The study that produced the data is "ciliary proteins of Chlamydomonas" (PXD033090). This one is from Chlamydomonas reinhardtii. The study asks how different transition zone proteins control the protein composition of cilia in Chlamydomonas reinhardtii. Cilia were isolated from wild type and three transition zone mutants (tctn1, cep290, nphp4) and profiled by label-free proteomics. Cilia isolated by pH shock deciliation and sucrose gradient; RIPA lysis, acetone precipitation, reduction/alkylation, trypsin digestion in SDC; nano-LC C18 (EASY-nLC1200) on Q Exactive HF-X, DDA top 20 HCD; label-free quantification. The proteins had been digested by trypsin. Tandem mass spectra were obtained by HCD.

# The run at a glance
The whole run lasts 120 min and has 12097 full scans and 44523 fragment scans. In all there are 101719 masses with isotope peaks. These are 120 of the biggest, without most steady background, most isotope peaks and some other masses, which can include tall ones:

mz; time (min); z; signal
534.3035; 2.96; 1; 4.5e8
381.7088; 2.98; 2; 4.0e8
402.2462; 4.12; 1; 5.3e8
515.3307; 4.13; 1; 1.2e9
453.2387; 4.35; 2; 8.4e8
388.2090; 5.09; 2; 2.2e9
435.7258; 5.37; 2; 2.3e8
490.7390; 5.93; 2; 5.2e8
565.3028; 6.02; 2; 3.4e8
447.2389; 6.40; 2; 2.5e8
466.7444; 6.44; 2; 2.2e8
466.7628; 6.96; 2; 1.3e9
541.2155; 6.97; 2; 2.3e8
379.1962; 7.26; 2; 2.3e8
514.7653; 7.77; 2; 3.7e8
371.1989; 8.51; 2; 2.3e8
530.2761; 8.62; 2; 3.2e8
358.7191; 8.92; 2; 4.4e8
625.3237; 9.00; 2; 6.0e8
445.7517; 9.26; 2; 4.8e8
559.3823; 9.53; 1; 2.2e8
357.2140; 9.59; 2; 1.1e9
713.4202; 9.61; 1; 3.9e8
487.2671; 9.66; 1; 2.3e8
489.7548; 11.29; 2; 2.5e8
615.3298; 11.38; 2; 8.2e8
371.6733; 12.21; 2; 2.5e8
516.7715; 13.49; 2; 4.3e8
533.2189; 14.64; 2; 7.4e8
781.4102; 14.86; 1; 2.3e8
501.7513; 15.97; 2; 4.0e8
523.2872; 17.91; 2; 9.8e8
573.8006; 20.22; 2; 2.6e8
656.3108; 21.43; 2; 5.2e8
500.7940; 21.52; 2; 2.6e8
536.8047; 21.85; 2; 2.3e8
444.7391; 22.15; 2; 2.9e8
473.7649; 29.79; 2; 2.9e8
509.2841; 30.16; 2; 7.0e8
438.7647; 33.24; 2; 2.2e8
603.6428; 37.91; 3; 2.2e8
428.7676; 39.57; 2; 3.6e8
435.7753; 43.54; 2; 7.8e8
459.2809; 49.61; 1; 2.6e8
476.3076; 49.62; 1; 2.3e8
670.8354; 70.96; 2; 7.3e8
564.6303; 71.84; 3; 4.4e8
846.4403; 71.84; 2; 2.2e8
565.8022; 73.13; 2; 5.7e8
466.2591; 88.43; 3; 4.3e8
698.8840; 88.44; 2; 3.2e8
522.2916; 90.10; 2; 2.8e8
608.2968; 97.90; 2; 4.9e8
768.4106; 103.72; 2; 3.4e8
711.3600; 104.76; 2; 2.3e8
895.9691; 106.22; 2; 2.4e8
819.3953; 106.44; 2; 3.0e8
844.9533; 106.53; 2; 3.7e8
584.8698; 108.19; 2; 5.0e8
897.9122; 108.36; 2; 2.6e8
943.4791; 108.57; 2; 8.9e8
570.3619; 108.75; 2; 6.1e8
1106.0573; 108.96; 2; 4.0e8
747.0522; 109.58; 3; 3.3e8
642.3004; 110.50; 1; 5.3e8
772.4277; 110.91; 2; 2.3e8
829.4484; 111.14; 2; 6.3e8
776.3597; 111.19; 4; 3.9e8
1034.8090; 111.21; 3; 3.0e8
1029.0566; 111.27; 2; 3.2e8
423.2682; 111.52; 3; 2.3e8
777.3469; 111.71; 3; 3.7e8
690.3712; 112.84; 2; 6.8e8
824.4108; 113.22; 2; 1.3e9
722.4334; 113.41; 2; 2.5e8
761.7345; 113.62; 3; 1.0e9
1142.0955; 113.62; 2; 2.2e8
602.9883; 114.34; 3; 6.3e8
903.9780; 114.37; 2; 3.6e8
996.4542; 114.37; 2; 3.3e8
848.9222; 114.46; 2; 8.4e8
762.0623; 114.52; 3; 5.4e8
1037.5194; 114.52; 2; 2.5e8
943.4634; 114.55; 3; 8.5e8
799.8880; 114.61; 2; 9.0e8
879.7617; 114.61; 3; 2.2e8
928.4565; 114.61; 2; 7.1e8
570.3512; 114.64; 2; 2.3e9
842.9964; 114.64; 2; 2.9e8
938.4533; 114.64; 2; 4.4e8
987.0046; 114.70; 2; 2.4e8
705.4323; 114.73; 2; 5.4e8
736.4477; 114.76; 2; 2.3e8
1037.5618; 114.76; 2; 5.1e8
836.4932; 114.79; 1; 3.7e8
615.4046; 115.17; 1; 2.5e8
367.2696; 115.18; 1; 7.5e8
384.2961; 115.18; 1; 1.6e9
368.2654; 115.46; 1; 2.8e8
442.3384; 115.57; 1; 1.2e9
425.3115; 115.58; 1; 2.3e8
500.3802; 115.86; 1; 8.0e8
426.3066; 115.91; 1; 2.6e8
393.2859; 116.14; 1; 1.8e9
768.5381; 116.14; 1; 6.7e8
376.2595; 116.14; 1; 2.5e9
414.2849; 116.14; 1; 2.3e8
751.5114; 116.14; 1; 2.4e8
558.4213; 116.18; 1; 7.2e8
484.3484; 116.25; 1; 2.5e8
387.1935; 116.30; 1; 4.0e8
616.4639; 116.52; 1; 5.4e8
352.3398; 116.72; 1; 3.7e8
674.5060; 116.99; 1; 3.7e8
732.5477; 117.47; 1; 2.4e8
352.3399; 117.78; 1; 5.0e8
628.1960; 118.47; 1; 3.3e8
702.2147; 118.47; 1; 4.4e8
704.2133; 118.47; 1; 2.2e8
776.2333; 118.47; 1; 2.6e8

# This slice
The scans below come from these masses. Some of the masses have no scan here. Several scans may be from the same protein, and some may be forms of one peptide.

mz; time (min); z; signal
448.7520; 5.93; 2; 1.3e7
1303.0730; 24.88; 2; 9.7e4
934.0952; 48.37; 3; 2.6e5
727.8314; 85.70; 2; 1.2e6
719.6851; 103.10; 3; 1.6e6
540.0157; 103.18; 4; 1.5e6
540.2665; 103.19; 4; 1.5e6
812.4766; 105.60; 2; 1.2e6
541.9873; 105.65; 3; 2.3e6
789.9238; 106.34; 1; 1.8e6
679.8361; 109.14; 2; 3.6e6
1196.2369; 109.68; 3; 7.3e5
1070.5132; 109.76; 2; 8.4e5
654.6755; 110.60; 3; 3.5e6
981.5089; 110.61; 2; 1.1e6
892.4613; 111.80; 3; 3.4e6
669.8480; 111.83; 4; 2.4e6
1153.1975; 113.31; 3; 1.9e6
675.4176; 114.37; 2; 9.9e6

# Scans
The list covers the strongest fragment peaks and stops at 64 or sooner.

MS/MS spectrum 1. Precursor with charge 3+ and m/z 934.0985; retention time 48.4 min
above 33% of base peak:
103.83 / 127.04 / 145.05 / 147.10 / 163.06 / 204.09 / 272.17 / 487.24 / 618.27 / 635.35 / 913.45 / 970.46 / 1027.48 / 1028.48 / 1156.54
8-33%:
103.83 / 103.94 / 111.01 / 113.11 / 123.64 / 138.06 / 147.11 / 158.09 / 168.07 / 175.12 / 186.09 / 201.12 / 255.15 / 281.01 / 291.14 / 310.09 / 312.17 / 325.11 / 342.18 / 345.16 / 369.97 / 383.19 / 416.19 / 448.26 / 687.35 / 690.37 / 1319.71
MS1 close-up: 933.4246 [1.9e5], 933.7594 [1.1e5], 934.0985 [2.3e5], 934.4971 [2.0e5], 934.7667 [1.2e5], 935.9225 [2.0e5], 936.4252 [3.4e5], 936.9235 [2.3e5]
Assignment: NASDVAGATAGGAGAGTGAGEGAGGPEGEAGTPR at M+2 (confidence 60%)
Ion assignments:
158.09 → a2
175.12 → y1
186.09 → b2
255.15 → y2-17
272.17 → y2
687.35 → y7
913.45 → y9
970.46 → y10
1027.48 → y11
1028.48 → y11 isotope
1156.54 → y29^2+

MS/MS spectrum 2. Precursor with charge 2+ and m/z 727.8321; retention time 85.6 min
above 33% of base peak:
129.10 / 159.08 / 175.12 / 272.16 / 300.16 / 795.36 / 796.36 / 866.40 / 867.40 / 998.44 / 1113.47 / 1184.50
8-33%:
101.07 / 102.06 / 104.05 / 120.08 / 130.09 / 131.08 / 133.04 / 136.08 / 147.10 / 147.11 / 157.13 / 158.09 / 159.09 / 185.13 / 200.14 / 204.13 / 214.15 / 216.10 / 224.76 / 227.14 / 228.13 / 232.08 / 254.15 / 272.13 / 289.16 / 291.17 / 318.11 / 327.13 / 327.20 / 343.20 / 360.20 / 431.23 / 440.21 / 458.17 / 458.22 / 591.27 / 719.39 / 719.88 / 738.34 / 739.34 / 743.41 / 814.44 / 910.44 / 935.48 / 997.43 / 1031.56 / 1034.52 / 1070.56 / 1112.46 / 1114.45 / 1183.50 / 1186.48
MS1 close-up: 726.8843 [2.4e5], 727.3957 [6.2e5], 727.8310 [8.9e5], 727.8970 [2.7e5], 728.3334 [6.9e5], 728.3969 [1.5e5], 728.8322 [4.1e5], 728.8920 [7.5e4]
Assignment: SAIADMAGFC[+57.0215]AANR (confidence 99%)
Ion assignments:
104.05 → immonium M
120.08 → immonium F
131.08 → a2
133.04 → immonium C(cam)
158.09 → y1-17
159.08 → b2
175.12 → y1
254.15 → b3-18
272.13 → y2-17
272.16 → b3
289.16 → y2
300.16 → int. IAD
318.11 → int. ADM
343.20 → b4
360.20 → y3
431.23 → y4
440.21 → b5-18
458.22 → b5
591.27 → y5
738.34 → y6
795.36 → y7
866.40 → y8
997.43 → y9
1112.46 → y10
1183.50 → y11

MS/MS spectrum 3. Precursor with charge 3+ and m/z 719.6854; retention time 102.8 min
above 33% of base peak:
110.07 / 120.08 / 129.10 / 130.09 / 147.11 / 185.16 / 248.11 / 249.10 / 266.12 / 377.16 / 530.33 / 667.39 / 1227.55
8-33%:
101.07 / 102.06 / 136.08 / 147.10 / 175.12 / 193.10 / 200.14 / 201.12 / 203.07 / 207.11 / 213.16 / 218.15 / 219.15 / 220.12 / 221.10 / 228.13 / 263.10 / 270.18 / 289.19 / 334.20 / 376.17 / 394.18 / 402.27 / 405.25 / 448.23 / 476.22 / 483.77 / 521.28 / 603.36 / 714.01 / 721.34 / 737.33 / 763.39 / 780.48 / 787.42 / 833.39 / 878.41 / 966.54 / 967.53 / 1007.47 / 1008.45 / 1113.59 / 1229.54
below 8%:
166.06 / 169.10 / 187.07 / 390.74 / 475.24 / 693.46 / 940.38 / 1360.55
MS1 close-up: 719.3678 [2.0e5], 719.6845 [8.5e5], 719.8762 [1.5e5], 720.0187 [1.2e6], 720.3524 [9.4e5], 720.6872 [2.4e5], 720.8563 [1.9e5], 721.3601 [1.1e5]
Assignment: QHQVFDSDSFGELHGALAAK (confidence 99%)
Ion assignments:
101.07 → a1
102.06 → immonium E
110.07 → immonium H
120.08 → immonium F
129.10 → y1-18
130.09 → y1-17
147.11 → y1
187.07 → int. GE
200.14 → y2-18
201.12 → y2-17
203.07 → int. DS
218.15 → y2
228.13 → int. QV
248.11 → b2-18
249.10 → b2-17
263.10 → int. FD
266.12 → b2
289.19 → y3
334.20 → y7^2+
376.17 → b3-18
377.16 → b3-17
390.74 → y8^2+
394.18 → b3
402.27 → y4
475.24 → b4-18
476.22 → b4-17
483.77 → y10^2+
530.33 → y6
667.39 → y7
714.01 → precursor-17^3+
737.33 → b6-18
780.48 → y8
940.38 → b8-17
966.54 → y10
1360.55 → b12-17

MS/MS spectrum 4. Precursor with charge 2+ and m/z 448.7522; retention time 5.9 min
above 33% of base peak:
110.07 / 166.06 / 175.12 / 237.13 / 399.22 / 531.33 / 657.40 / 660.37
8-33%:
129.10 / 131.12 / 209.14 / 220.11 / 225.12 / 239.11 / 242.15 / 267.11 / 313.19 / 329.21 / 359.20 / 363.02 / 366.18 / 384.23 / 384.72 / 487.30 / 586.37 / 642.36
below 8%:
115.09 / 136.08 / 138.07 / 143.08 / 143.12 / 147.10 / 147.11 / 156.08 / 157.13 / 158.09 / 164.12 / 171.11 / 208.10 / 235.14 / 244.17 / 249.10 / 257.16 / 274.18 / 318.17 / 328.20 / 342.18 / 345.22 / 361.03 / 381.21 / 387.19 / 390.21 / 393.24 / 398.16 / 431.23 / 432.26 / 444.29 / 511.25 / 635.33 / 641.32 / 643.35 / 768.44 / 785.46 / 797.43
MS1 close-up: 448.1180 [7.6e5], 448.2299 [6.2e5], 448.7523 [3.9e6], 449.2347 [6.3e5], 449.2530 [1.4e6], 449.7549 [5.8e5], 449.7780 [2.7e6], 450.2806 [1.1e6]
Assignment: VHESVAVR (confidence 99%)
Ion assignments:
110.07 → immonium H
143.12 → int. VA-28
158.09 → y1-17
171.11 → int. VA
175.12 → y1
209.14 → a2
237.13 → b2
239.11 → int. HE-28
249.10 → int. HE-18
257.16 → y2-17
267.11 → int. HE
274.18 → y2
328.20 → y3-17
345.22 → y3
366.18 → b3
387.19 → int. ESVA
390.21 → y7-18^2+
399.22 → y7^2+
444.29 → y4
531.33 → y5
642.36 → y6-18
660.37 → y6
797.43 → y7

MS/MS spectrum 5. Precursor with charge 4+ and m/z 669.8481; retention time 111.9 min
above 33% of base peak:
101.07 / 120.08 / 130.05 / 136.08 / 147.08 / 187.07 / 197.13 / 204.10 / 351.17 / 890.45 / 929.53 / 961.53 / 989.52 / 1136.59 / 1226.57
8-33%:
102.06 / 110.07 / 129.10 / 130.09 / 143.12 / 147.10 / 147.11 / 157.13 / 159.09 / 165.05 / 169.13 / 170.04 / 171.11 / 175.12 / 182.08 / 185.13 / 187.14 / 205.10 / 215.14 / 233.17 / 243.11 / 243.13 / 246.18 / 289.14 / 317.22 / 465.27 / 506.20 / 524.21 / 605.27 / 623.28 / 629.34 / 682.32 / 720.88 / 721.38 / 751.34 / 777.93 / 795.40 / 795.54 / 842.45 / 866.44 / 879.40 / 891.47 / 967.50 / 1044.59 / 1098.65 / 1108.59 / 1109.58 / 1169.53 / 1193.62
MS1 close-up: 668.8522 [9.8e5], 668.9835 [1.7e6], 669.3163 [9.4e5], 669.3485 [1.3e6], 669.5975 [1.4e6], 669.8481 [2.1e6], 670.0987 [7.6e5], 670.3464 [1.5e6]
Assignment: EGHEAVQQLELTASHTAWQLQAVK at M+2 (confidence 90%)
Ion assignments:
101.07 → immonium Q
102.06 → a1
110.07 → immonium H
129.10 → y1-18
130.09 → y1-17
147.11 → y1
159.09 → immonium W
187.07 → b2
246.18 → y2
317.22 → y3
506.20 → b5-18
524.21 → b5
605.27 → b6-18
623.28 → b6
720.88 → y13^2+
721.38 → y13^2+ isotope
751.34 → b7
879.40 → b8
1044.59 → y9

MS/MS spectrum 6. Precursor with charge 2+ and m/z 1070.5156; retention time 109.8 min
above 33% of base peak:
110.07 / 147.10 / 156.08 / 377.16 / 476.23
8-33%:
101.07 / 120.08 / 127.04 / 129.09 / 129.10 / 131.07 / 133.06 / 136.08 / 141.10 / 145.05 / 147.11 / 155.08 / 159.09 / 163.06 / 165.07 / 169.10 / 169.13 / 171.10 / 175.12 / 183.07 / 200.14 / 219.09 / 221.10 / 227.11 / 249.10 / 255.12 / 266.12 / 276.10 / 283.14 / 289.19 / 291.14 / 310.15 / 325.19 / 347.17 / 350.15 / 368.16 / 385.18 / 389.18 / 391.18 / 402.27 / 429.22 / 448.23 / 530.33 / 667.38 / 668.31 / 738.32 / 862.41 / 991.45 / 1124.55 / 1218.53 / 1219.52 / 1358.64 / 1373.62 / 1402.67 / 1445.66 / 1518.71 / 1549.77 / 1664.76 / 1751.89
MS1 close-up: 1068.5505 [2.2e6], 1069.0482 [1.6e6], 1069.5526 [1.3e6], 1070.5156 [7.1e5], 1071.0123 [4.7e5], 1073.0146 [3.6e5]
Relative to scan 3, this peptide measures about 17.02 Da lighter. Recurring here: that scan's y1, y3, y4, y6 and y7. Moved by the same mass: scan 3's b3 to 377.16.
Assignment: [-17.0265]-QHQVFDSDSFGELHGALAAK (confidence 90%)
Ion assignments:
101.07 → immonium Q
110.07 → immonium H
120.08 → immonium F
129.10 → y1-18
147.11 → y1
200.14 → y2-18
221.10 → a2
249.10 → b2
266.12 → int. HGA
289.19 → y3
377.16 → b3
402.27 → y4
448.23 → a4
476.23 → b4
530.33 → y6
667.38 → y7
738.32 → b6
1402.67 → y14
1664.76 → y16

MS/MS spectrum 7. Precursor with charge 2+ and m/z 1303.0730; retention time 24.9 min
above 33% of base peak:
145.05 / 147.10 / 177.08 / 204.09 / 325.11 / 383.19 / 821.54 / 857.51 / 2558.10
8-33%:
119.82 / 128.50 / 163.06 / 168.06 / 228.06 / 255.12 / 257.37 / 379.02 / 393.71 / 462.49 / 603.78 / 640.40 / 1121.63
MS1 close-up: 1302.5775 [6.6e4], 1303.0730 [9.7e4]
Assignment: no peptide assigned

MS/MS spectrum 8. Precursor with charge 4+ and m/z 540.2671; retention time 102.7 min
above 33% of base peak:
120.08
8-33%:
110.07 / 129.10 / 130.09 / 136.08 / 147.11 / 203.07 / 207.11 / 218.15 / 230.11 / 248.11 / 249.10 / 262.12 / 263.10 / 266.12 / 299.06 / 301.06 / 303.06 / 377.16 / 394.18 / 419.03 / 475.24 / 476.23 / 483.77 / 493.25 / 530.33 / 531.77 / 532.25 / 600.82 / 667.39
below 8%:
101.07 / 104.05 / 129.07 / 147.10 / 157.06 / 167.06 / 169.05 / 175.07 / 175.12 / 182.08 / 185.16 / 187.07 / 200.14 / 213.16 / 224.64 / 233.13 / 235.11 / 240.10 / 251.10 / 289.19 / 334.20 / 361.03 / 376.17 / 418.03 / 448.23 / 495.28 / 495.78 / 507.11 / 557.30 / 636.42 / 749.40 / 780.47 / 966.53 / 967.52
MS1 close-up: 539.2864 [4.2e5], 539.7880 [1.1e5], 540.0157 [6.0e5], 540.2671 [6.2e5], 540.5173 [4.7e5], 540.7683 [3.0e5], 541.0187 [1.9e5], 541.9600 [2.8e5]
Assignment: QHQVFDSDSFGELHGALAAK at M+1 (confidence 99%)
Ion assignments:
101.07 → a1
110.07 → immonium H
120.08 → immonium F
129.07 → int. GA
129.10 → y1-18
130.09 → y1-17
147.11 → y1
175.07 → int. DS-28
187.07 → int. GE
200.14 → y2-18
203.07 → int. DS
207.11 → int. SF-28
218.15 → y2
235.11 → int. SF
248.11 → b2-18
249.10 → b2-17
263.10 → int. FD
266.12 → b2
289.19 → y3
334.20 → y7^2+
376.17 → b3-18
377.16 → b3-17
394.18 → b3
475.24 → b4-18
476.23 → b4-17
483.77 → y10^2+
493.25 → b4
530.33 → y6
557.30 → y11^2+
600.82 → y12^2+
667.39 → y7
780.47 → y8
966.53 → y10

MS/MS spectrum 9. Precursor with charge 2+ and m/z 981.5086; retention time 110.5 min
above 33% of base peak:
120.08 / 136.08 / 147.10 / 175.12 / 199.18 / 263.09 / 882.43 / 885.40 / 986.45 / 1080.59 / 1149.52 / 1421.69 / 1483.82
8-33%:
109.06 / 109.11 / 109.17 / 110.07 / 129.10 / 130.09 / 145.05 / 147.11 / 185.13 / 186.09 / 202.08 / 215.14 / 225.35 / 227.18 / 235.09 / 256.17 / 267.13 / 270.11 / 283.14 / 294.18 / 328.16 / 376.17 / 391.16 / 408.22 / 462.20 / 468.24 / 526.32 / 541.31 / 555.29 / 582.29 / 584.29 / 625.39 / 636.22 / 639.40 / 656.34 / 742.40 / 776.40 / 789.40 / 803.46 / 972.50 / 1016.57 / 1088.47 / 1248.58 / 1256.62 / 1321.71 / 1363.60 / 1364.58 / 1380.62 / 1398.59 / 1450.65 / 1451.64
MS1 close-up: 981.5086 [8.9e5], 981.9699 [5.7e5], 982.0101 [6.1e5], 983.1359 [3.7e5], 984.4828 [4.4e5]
Assignment: LAAERPEDVPGFIASYAR (confidence 90%)
Ion assignments:
120.08 → immonium F
136.08 → immonium Y
175.12 → y1
185.13 → b2
256.17 → b3
541.31 → b5
789.40 → y14^2+
882.43 → b8
972.50 → precursor-18^2+
1080.59 → y10
1421.69 → y13
Probable second peptide in the scan: LLGNNSDVYTGGDTFNFK [z=2] - y1 147.11, b2 227.18, y2 294.18, y3 408.22, y4 555.29, y5 656.34, y8 885.40, y9 986.45, y10 1149.52, y11 1248.58, y13 1450.65

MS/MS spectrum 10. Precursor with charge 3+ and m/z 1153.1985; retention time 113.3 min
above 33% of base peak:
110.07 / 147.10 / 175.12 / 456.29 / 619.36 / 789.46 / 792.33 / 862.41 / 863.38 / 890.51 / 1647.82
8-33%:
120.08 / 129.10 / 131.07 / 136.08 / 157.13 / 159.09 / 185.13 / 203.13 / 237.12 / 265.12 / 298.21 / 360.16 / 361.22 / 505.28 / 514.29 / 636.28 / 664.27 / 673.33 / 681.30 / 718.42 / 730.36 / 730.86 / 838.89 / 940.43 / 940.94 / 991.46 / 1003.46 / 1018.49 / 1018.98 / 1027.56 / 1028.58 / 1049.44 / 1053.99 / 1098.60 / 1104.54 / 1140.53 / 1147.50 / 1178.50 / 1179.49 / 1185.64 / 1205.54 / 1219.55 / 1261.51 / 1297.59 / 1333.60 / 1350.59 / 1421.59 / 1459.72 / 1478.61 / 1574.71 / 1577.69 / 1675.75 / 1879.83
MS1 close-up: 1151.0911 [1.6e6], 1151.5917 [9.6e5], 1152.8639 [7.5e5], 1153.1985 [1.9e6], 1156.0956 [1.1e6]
Assignment: TYFDHQAWETAAGVGFTDGGC[+57.0215]SAHTAVYPALR at M+1 (confidence 99%)
Ion assignments:
110.07 → immonium H
120.08 → immonium F
136.08 → immonium Y
157.13 → int. AL-28
159.09 → immonium W
175.12 → y1
185.13 → int. AL
237.12 → a2
265.12 → b2
456.29 → y4
505.28 → y9-18^2+
514.29 → y9^2+
619.36 → y5
636.28 → a5
664.27 → b5
673.33 → y12^2+
718.42 → y6
730.36 → y14^2+
730.86 → y14^2+ isotope
789.46 → y7
792.33 → b6
863.38 → b7
890.51 → y8
940.43 → y18^2+
940.94 → y18^2+ isotope
1018.49 → y20^2+
1027.56 → y9
1049.44 → b8
1053.99 → y21^2+
1098.60 → y10
1178.50 → b9
1185.64 → y11
1261.51 → b10-18
1297.59 → y25^2+
1350.59 → b11
1421.59 → b12
1459.72 → y14
1478.61 → b13
1574.71 → y15
1577.69 → b14

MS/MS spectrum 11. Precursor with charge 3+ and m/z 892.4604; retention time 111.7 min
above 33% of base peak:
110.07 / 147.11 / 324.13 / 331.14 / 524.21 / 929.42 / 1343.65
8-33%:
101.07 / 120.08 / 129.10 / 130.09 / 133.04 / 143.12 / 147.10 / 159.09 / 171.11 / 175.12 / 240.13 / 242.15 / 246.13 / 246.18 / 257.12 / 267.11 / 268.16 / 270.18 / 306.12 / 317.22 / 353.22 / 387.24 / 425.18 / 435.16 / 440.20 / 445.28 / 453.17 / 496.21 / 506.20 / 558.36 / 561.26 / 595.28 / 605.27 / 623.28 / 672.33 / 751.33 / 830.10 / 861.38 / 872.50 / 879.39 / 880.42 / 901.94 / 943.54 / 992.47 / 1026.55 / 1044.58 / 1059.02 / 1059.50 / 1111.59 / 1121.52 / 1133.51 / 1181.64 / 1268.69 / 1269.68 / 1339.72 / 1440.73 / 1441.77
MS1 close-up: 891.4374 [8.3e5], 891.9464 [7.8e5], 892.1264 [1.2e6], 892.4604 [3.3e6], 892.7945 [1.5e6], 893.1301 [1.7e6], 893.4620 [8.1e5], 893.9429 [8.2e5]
Assignment: EGHEAVQQLELTASHTAWQLQAVK at M+1 (confidence 99%)
Ion assignments:
101.07 → immonium Q
110.07 → immonium H
129.10 → y1-18
130.09 → y1-17
143.12 → int. AV-28
147.11 → y1
159.09 → immonium W
171.11 → int. AV
242.15 → int. QL
246.18 → y2
257.12 → int. QQ
267.11 → int. HE
306.12 → b3-18
317.22 → y3
324.13 → b3
425.18 → a4
435.16 → b4-18
440.20 → b8^2+
445.28 → y4
453.17 → b4
496.21 → a5
506.20 → b5-18
524.21 → b5
558.36 → y5
561.26 → b10^2+
595.28 → a6
605.27 → b6-18
623.28 → b6
751.33 → b7
830.10 → y22^3+
861.38 → b8-18
872.50 → y7
879.39 → b8
901.94 → b17^2+
943.54 → y8
992.47 → b9
1026.55 → y18^2+
1044.58 → y9
1059.02 → b19^2+
1111.59 → y20^2+
1121.52 → b10
1181.64 → y10
1268.69 → y11
1339.72 → y12
1440.73 → y13

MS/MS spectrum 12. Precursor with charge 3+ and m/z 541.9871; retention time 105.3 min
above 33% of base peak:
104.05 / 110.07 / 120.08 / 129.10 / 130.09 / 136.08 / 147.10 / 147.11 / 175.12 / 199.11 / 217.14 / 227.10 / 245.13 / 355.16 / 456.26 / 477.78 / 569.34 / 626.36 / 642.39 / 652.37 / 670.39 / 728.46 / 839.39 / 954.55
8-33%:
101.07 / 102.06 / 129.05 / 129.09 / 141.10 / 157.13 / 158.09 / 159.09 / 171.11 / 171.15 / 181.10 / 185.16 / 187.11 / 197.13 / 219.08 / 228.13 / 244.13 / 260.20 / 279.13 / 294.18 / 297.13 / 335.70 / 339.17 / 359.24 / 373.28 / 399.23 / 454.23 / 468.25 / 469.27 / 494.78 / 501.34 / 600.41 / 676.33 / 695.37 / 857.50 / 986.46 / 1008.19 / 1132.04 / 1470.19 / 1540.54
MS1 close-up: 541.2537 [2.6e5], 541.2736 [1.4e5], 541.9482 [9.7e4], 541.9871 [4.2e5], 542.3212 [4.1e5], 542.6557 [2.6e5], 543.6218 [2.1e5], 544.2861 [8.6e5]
Assignment: RLEGLTPEQVQLLK (confidence 99%)
Ion assignments:
101.07 → immonium Q
102.06 → immonium E
129.10 → y1-18
130.09 → y1-17
147.11 → y1
260.20 → y2
335.70 → b6^2+
355.16 → int. PEQ
373.28 → y3
399.23 → b3
454.23 → int. PEQV
456.26 → b4
469.27 → y8-17^2+
477.78 → y8^2+
501.34 → y4
569.34 → b5
600.41 → y5
642.39 → a6
652.37 → b6-18
670.39 → b6
695.37 → int. PEQVQL
728.46 → y6
857.50 → y7
954.55 → y8

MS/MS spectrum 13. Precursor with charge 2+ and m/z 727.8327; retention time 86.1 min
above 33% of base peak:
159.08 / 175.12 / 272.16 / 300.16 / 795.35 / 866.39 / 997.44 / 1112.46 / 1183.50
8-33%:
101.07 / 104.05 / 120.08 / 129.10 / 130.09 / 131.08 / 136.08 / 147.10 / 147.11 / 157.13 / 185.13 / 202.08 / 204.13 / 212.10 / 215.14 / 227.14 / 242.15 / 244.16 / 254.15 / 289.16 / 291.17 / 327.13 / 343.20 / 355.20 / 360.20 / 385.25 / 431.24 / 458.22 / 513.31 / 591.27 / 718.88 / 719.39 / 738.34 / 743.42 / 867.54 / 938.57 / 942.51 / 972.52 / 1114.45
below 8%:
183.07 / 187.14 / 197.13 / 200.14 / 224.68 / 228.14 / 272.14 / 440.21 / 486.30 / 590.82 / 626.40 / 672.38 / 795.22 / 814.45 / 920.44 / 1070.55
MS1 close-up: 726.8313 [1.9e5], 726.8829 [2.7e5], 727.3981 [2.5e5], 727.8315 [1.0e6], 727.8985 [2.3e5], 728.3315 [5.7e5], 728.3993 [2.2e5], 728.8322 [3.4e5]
The same precursor as scan 2. The peaks in common include scan 2's y4, y5, y6, y7, y8, y9, y10 and y11.
Assignment: SAIADMAGFC[+57.0215]AANR (confidence 99%)
Ion assignments:
104.05 → immonium M
120.08 → immonium F
131.08 → a2
157.13 → int. AI-28
159.08 → b2
175.12 → y1
185.13 → int. AI
244.16 → a3
254.15 → b3-18
272.14 → y2-17
272.16 → b3
289.16 → y2
300.16 → int. IAD
343.20 → b4
360.20 → y3
431.24 → y4
440.21 → b5-18
458.22 → b5
591.27 → y5
738.34 → y6
795.35 → y7
866.39 → y8
997.44 → y9
1112.46 → y10
1183.50 → y11

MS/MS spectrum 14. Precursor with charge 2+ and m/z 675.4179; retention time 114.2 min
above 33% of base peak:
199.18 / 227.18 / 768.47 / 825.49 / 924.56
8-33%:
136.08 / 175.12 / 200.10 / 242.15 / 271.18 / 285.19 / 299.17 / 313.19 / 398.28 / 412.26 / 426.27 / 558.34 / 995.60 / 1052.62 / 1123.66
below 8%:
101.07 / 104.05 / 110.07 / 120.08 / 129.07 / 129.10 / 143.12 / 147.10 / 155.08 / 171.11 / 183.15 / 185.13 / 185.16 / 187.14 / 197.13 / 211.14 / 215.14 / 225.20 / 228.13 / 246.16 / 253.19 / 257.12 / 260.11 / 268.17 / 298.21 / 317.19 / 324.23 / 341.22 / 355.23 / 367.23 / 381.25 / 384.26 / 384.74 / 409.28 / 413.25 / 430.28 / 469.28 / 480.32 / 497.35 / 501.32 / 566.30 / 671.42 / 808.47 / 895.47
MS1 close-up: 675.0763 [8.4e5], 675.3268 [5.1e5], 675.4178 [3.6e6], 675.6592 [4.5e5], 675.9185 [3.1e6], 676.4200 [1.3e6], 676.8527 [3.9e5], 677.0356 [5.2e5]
Assignment: LLAGAVGPLGALAAR (confidence 99%)
Ion assignments:
101.07 → int. AG-28
129.07 → int. AG
143.12 → int. AV-28
155.08 → int. GP
171.11 → int. AV
175.12 → y1
183.15 → int. PL-28
185.13 → int. LA
199.18 → a2
200.10 → int. AGA
211.14 → int. PL
227.18 → b2
228.13 → int. GAV
242.15 → int. LAG
246.16 → y2
268.17 → int. GPL
298.21 → b3
299.17 → int. AGAV
313.19 → int. LAGA
317.19 → y3
355.23 → b4
367.23 → int. VGPL
384.74 → y8^2+
398.28 → a5
413.25 → y9^2+
426.27 → b5
430.28 → y4
501.32 → y5
558.34 → y6
671.42 → y7
768.47 → y8
808.47 → y9-17
825.49 → y9
924.56 → y10
995.60 → y11
1052.62 → y12
1123.66 → y13

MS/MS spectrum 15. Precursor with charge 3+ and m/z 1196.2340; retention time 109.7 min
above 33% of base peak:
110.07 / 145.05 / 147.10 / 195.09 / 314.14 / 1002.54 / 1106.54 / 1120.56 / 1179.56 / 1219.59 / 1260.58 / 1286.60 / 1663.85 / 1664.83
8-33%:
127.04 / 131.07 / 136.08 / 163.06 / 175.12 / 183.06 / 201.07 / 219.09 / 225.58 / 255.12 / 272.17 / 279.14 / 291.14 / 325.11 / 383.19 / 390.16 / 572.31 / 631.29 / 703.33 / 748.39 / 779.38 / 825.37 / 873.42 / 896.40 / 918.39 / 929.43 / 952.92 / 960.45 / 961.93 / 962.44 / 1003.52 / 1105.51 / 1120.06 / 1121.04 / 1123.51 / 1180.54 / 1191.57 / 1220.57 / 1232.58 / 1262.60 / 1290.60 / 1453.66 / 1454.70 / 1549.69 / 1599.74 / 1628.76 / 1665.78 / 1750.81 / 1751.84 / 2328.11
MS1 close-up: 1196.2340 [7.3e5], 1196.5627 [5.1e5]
Assignment: HGHGTAAAAVSYHPYEWSPLYAGC[+57.0215]PVAYGTAAPR at M+1 (confidence 90%)
Ion assignments:
110.07 → immonium H
136.08 → immonium Y
175.12 → y1
195.09 → b2
272.17 → y2
314.14 → b3-18
390.16 → int. PYE
572.31 → y6
703.33 → b8
825.37 → b16^2+
873.42 → b10
952.92 → b18-18^2+
960.45 → b11
961.93 → b18^2+
962.44 → b18^2+ isotope
1002.54 → y10
1105.51 → b12-18
1123.51 → b12
1219.59 → y12
1260.58 → b13
1290.60 → y13
1663.85 → y16

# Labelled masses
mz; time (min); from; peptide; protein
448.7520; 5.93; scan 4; VHESVAVR; Uncharacterized protein (A0A2K3DZW8)
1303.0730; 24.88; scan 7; unassigned; -
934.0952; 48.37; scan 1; NASDVAGATAGGAGAGTGAGEGAGGPEGEAGTPR at M+2 (uncertain); Uncharacterized protein (A0A2K3DZW8), if the peptide is right
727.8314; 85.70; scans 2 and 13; SAIADMAGFC[+57.0215]AANR; Uncharacterized protein (A0A2K3DZW8)
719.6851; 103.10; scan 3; QHQVFDSDSFGELHGALAAK; Uncharacterized protein (A0A2K3DZW8)
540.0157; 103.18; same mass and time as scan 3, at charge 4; QHQVFDSDSFGELHGALAAK; Uncharacterized protein (A0A2K3DZW8)
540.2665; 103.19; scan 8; QHQVFDSDSFGELHGALAAK at M+1; Uncharacterized protein (A0A2K3DZW8)
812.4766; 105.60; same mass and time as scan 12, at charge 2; RLEGLTPEQVQLLK; Uncharacterized protein (A0A2K3DZW8)
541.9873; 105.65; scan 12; RLEGLTPEQVQLLK; Uncharacterized protein (A0A2K3DZW8)
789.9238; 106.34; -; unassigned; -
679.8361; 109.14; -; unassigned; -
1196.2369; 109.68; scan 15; HGHGTAAAAVSYHPYEWSPLYAGC[+57.0215]PVAYGTAAPR at M+1; Uncharacterized protein (A0A2K3DZW8)
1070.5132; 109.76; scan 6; [-17.0265]-QHQVFDSDSFGELHGALAAK; Uncharacterized protein (A0A2K3DZW8)
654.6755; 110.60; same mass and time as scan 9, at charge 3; LAAERPEDVPGFIASYAR; Uncharacterized protein (A8II16)
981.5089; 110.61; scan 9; LAAERPEDVPGFIASYAR; Uncharacterized protein (A8II16)
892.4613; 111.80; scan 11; EGHEAVQQLELTASHTAWQLQAVK at M+1; Uncharacterized protein (A0A2K3DZW8)
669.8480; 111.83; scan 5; EGHEAVQQLELTASHTAWQLQAVK at M+2; Uncharacterized protein (A0A2K3DZW8)
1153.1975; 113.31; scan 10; TYFDHQAWETAAGVGFTDGGC[+57.0215]SAHTAVYPALR at M+1; Uncharacterized protein (A0A2K3DZW8)
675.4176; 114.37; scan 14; LLAGAVGPLGALAAR; Uncharacterized protein (A0A2K3DZW8)

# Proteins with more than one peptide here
- Scans 2, 3, 4, 5, 6, 8, 10, 11, 12, 13, 14 and 15: 8 peptides of Uncharacterized protein (CHLRE_03g212305v5, A0A2K3DZW8). These scans cover residues 225-238, 508-522, 568-575, 605-638, 711-742, 756-769, 795-814 and 890-913 of its 931 residues. Scan 1 may belong here too.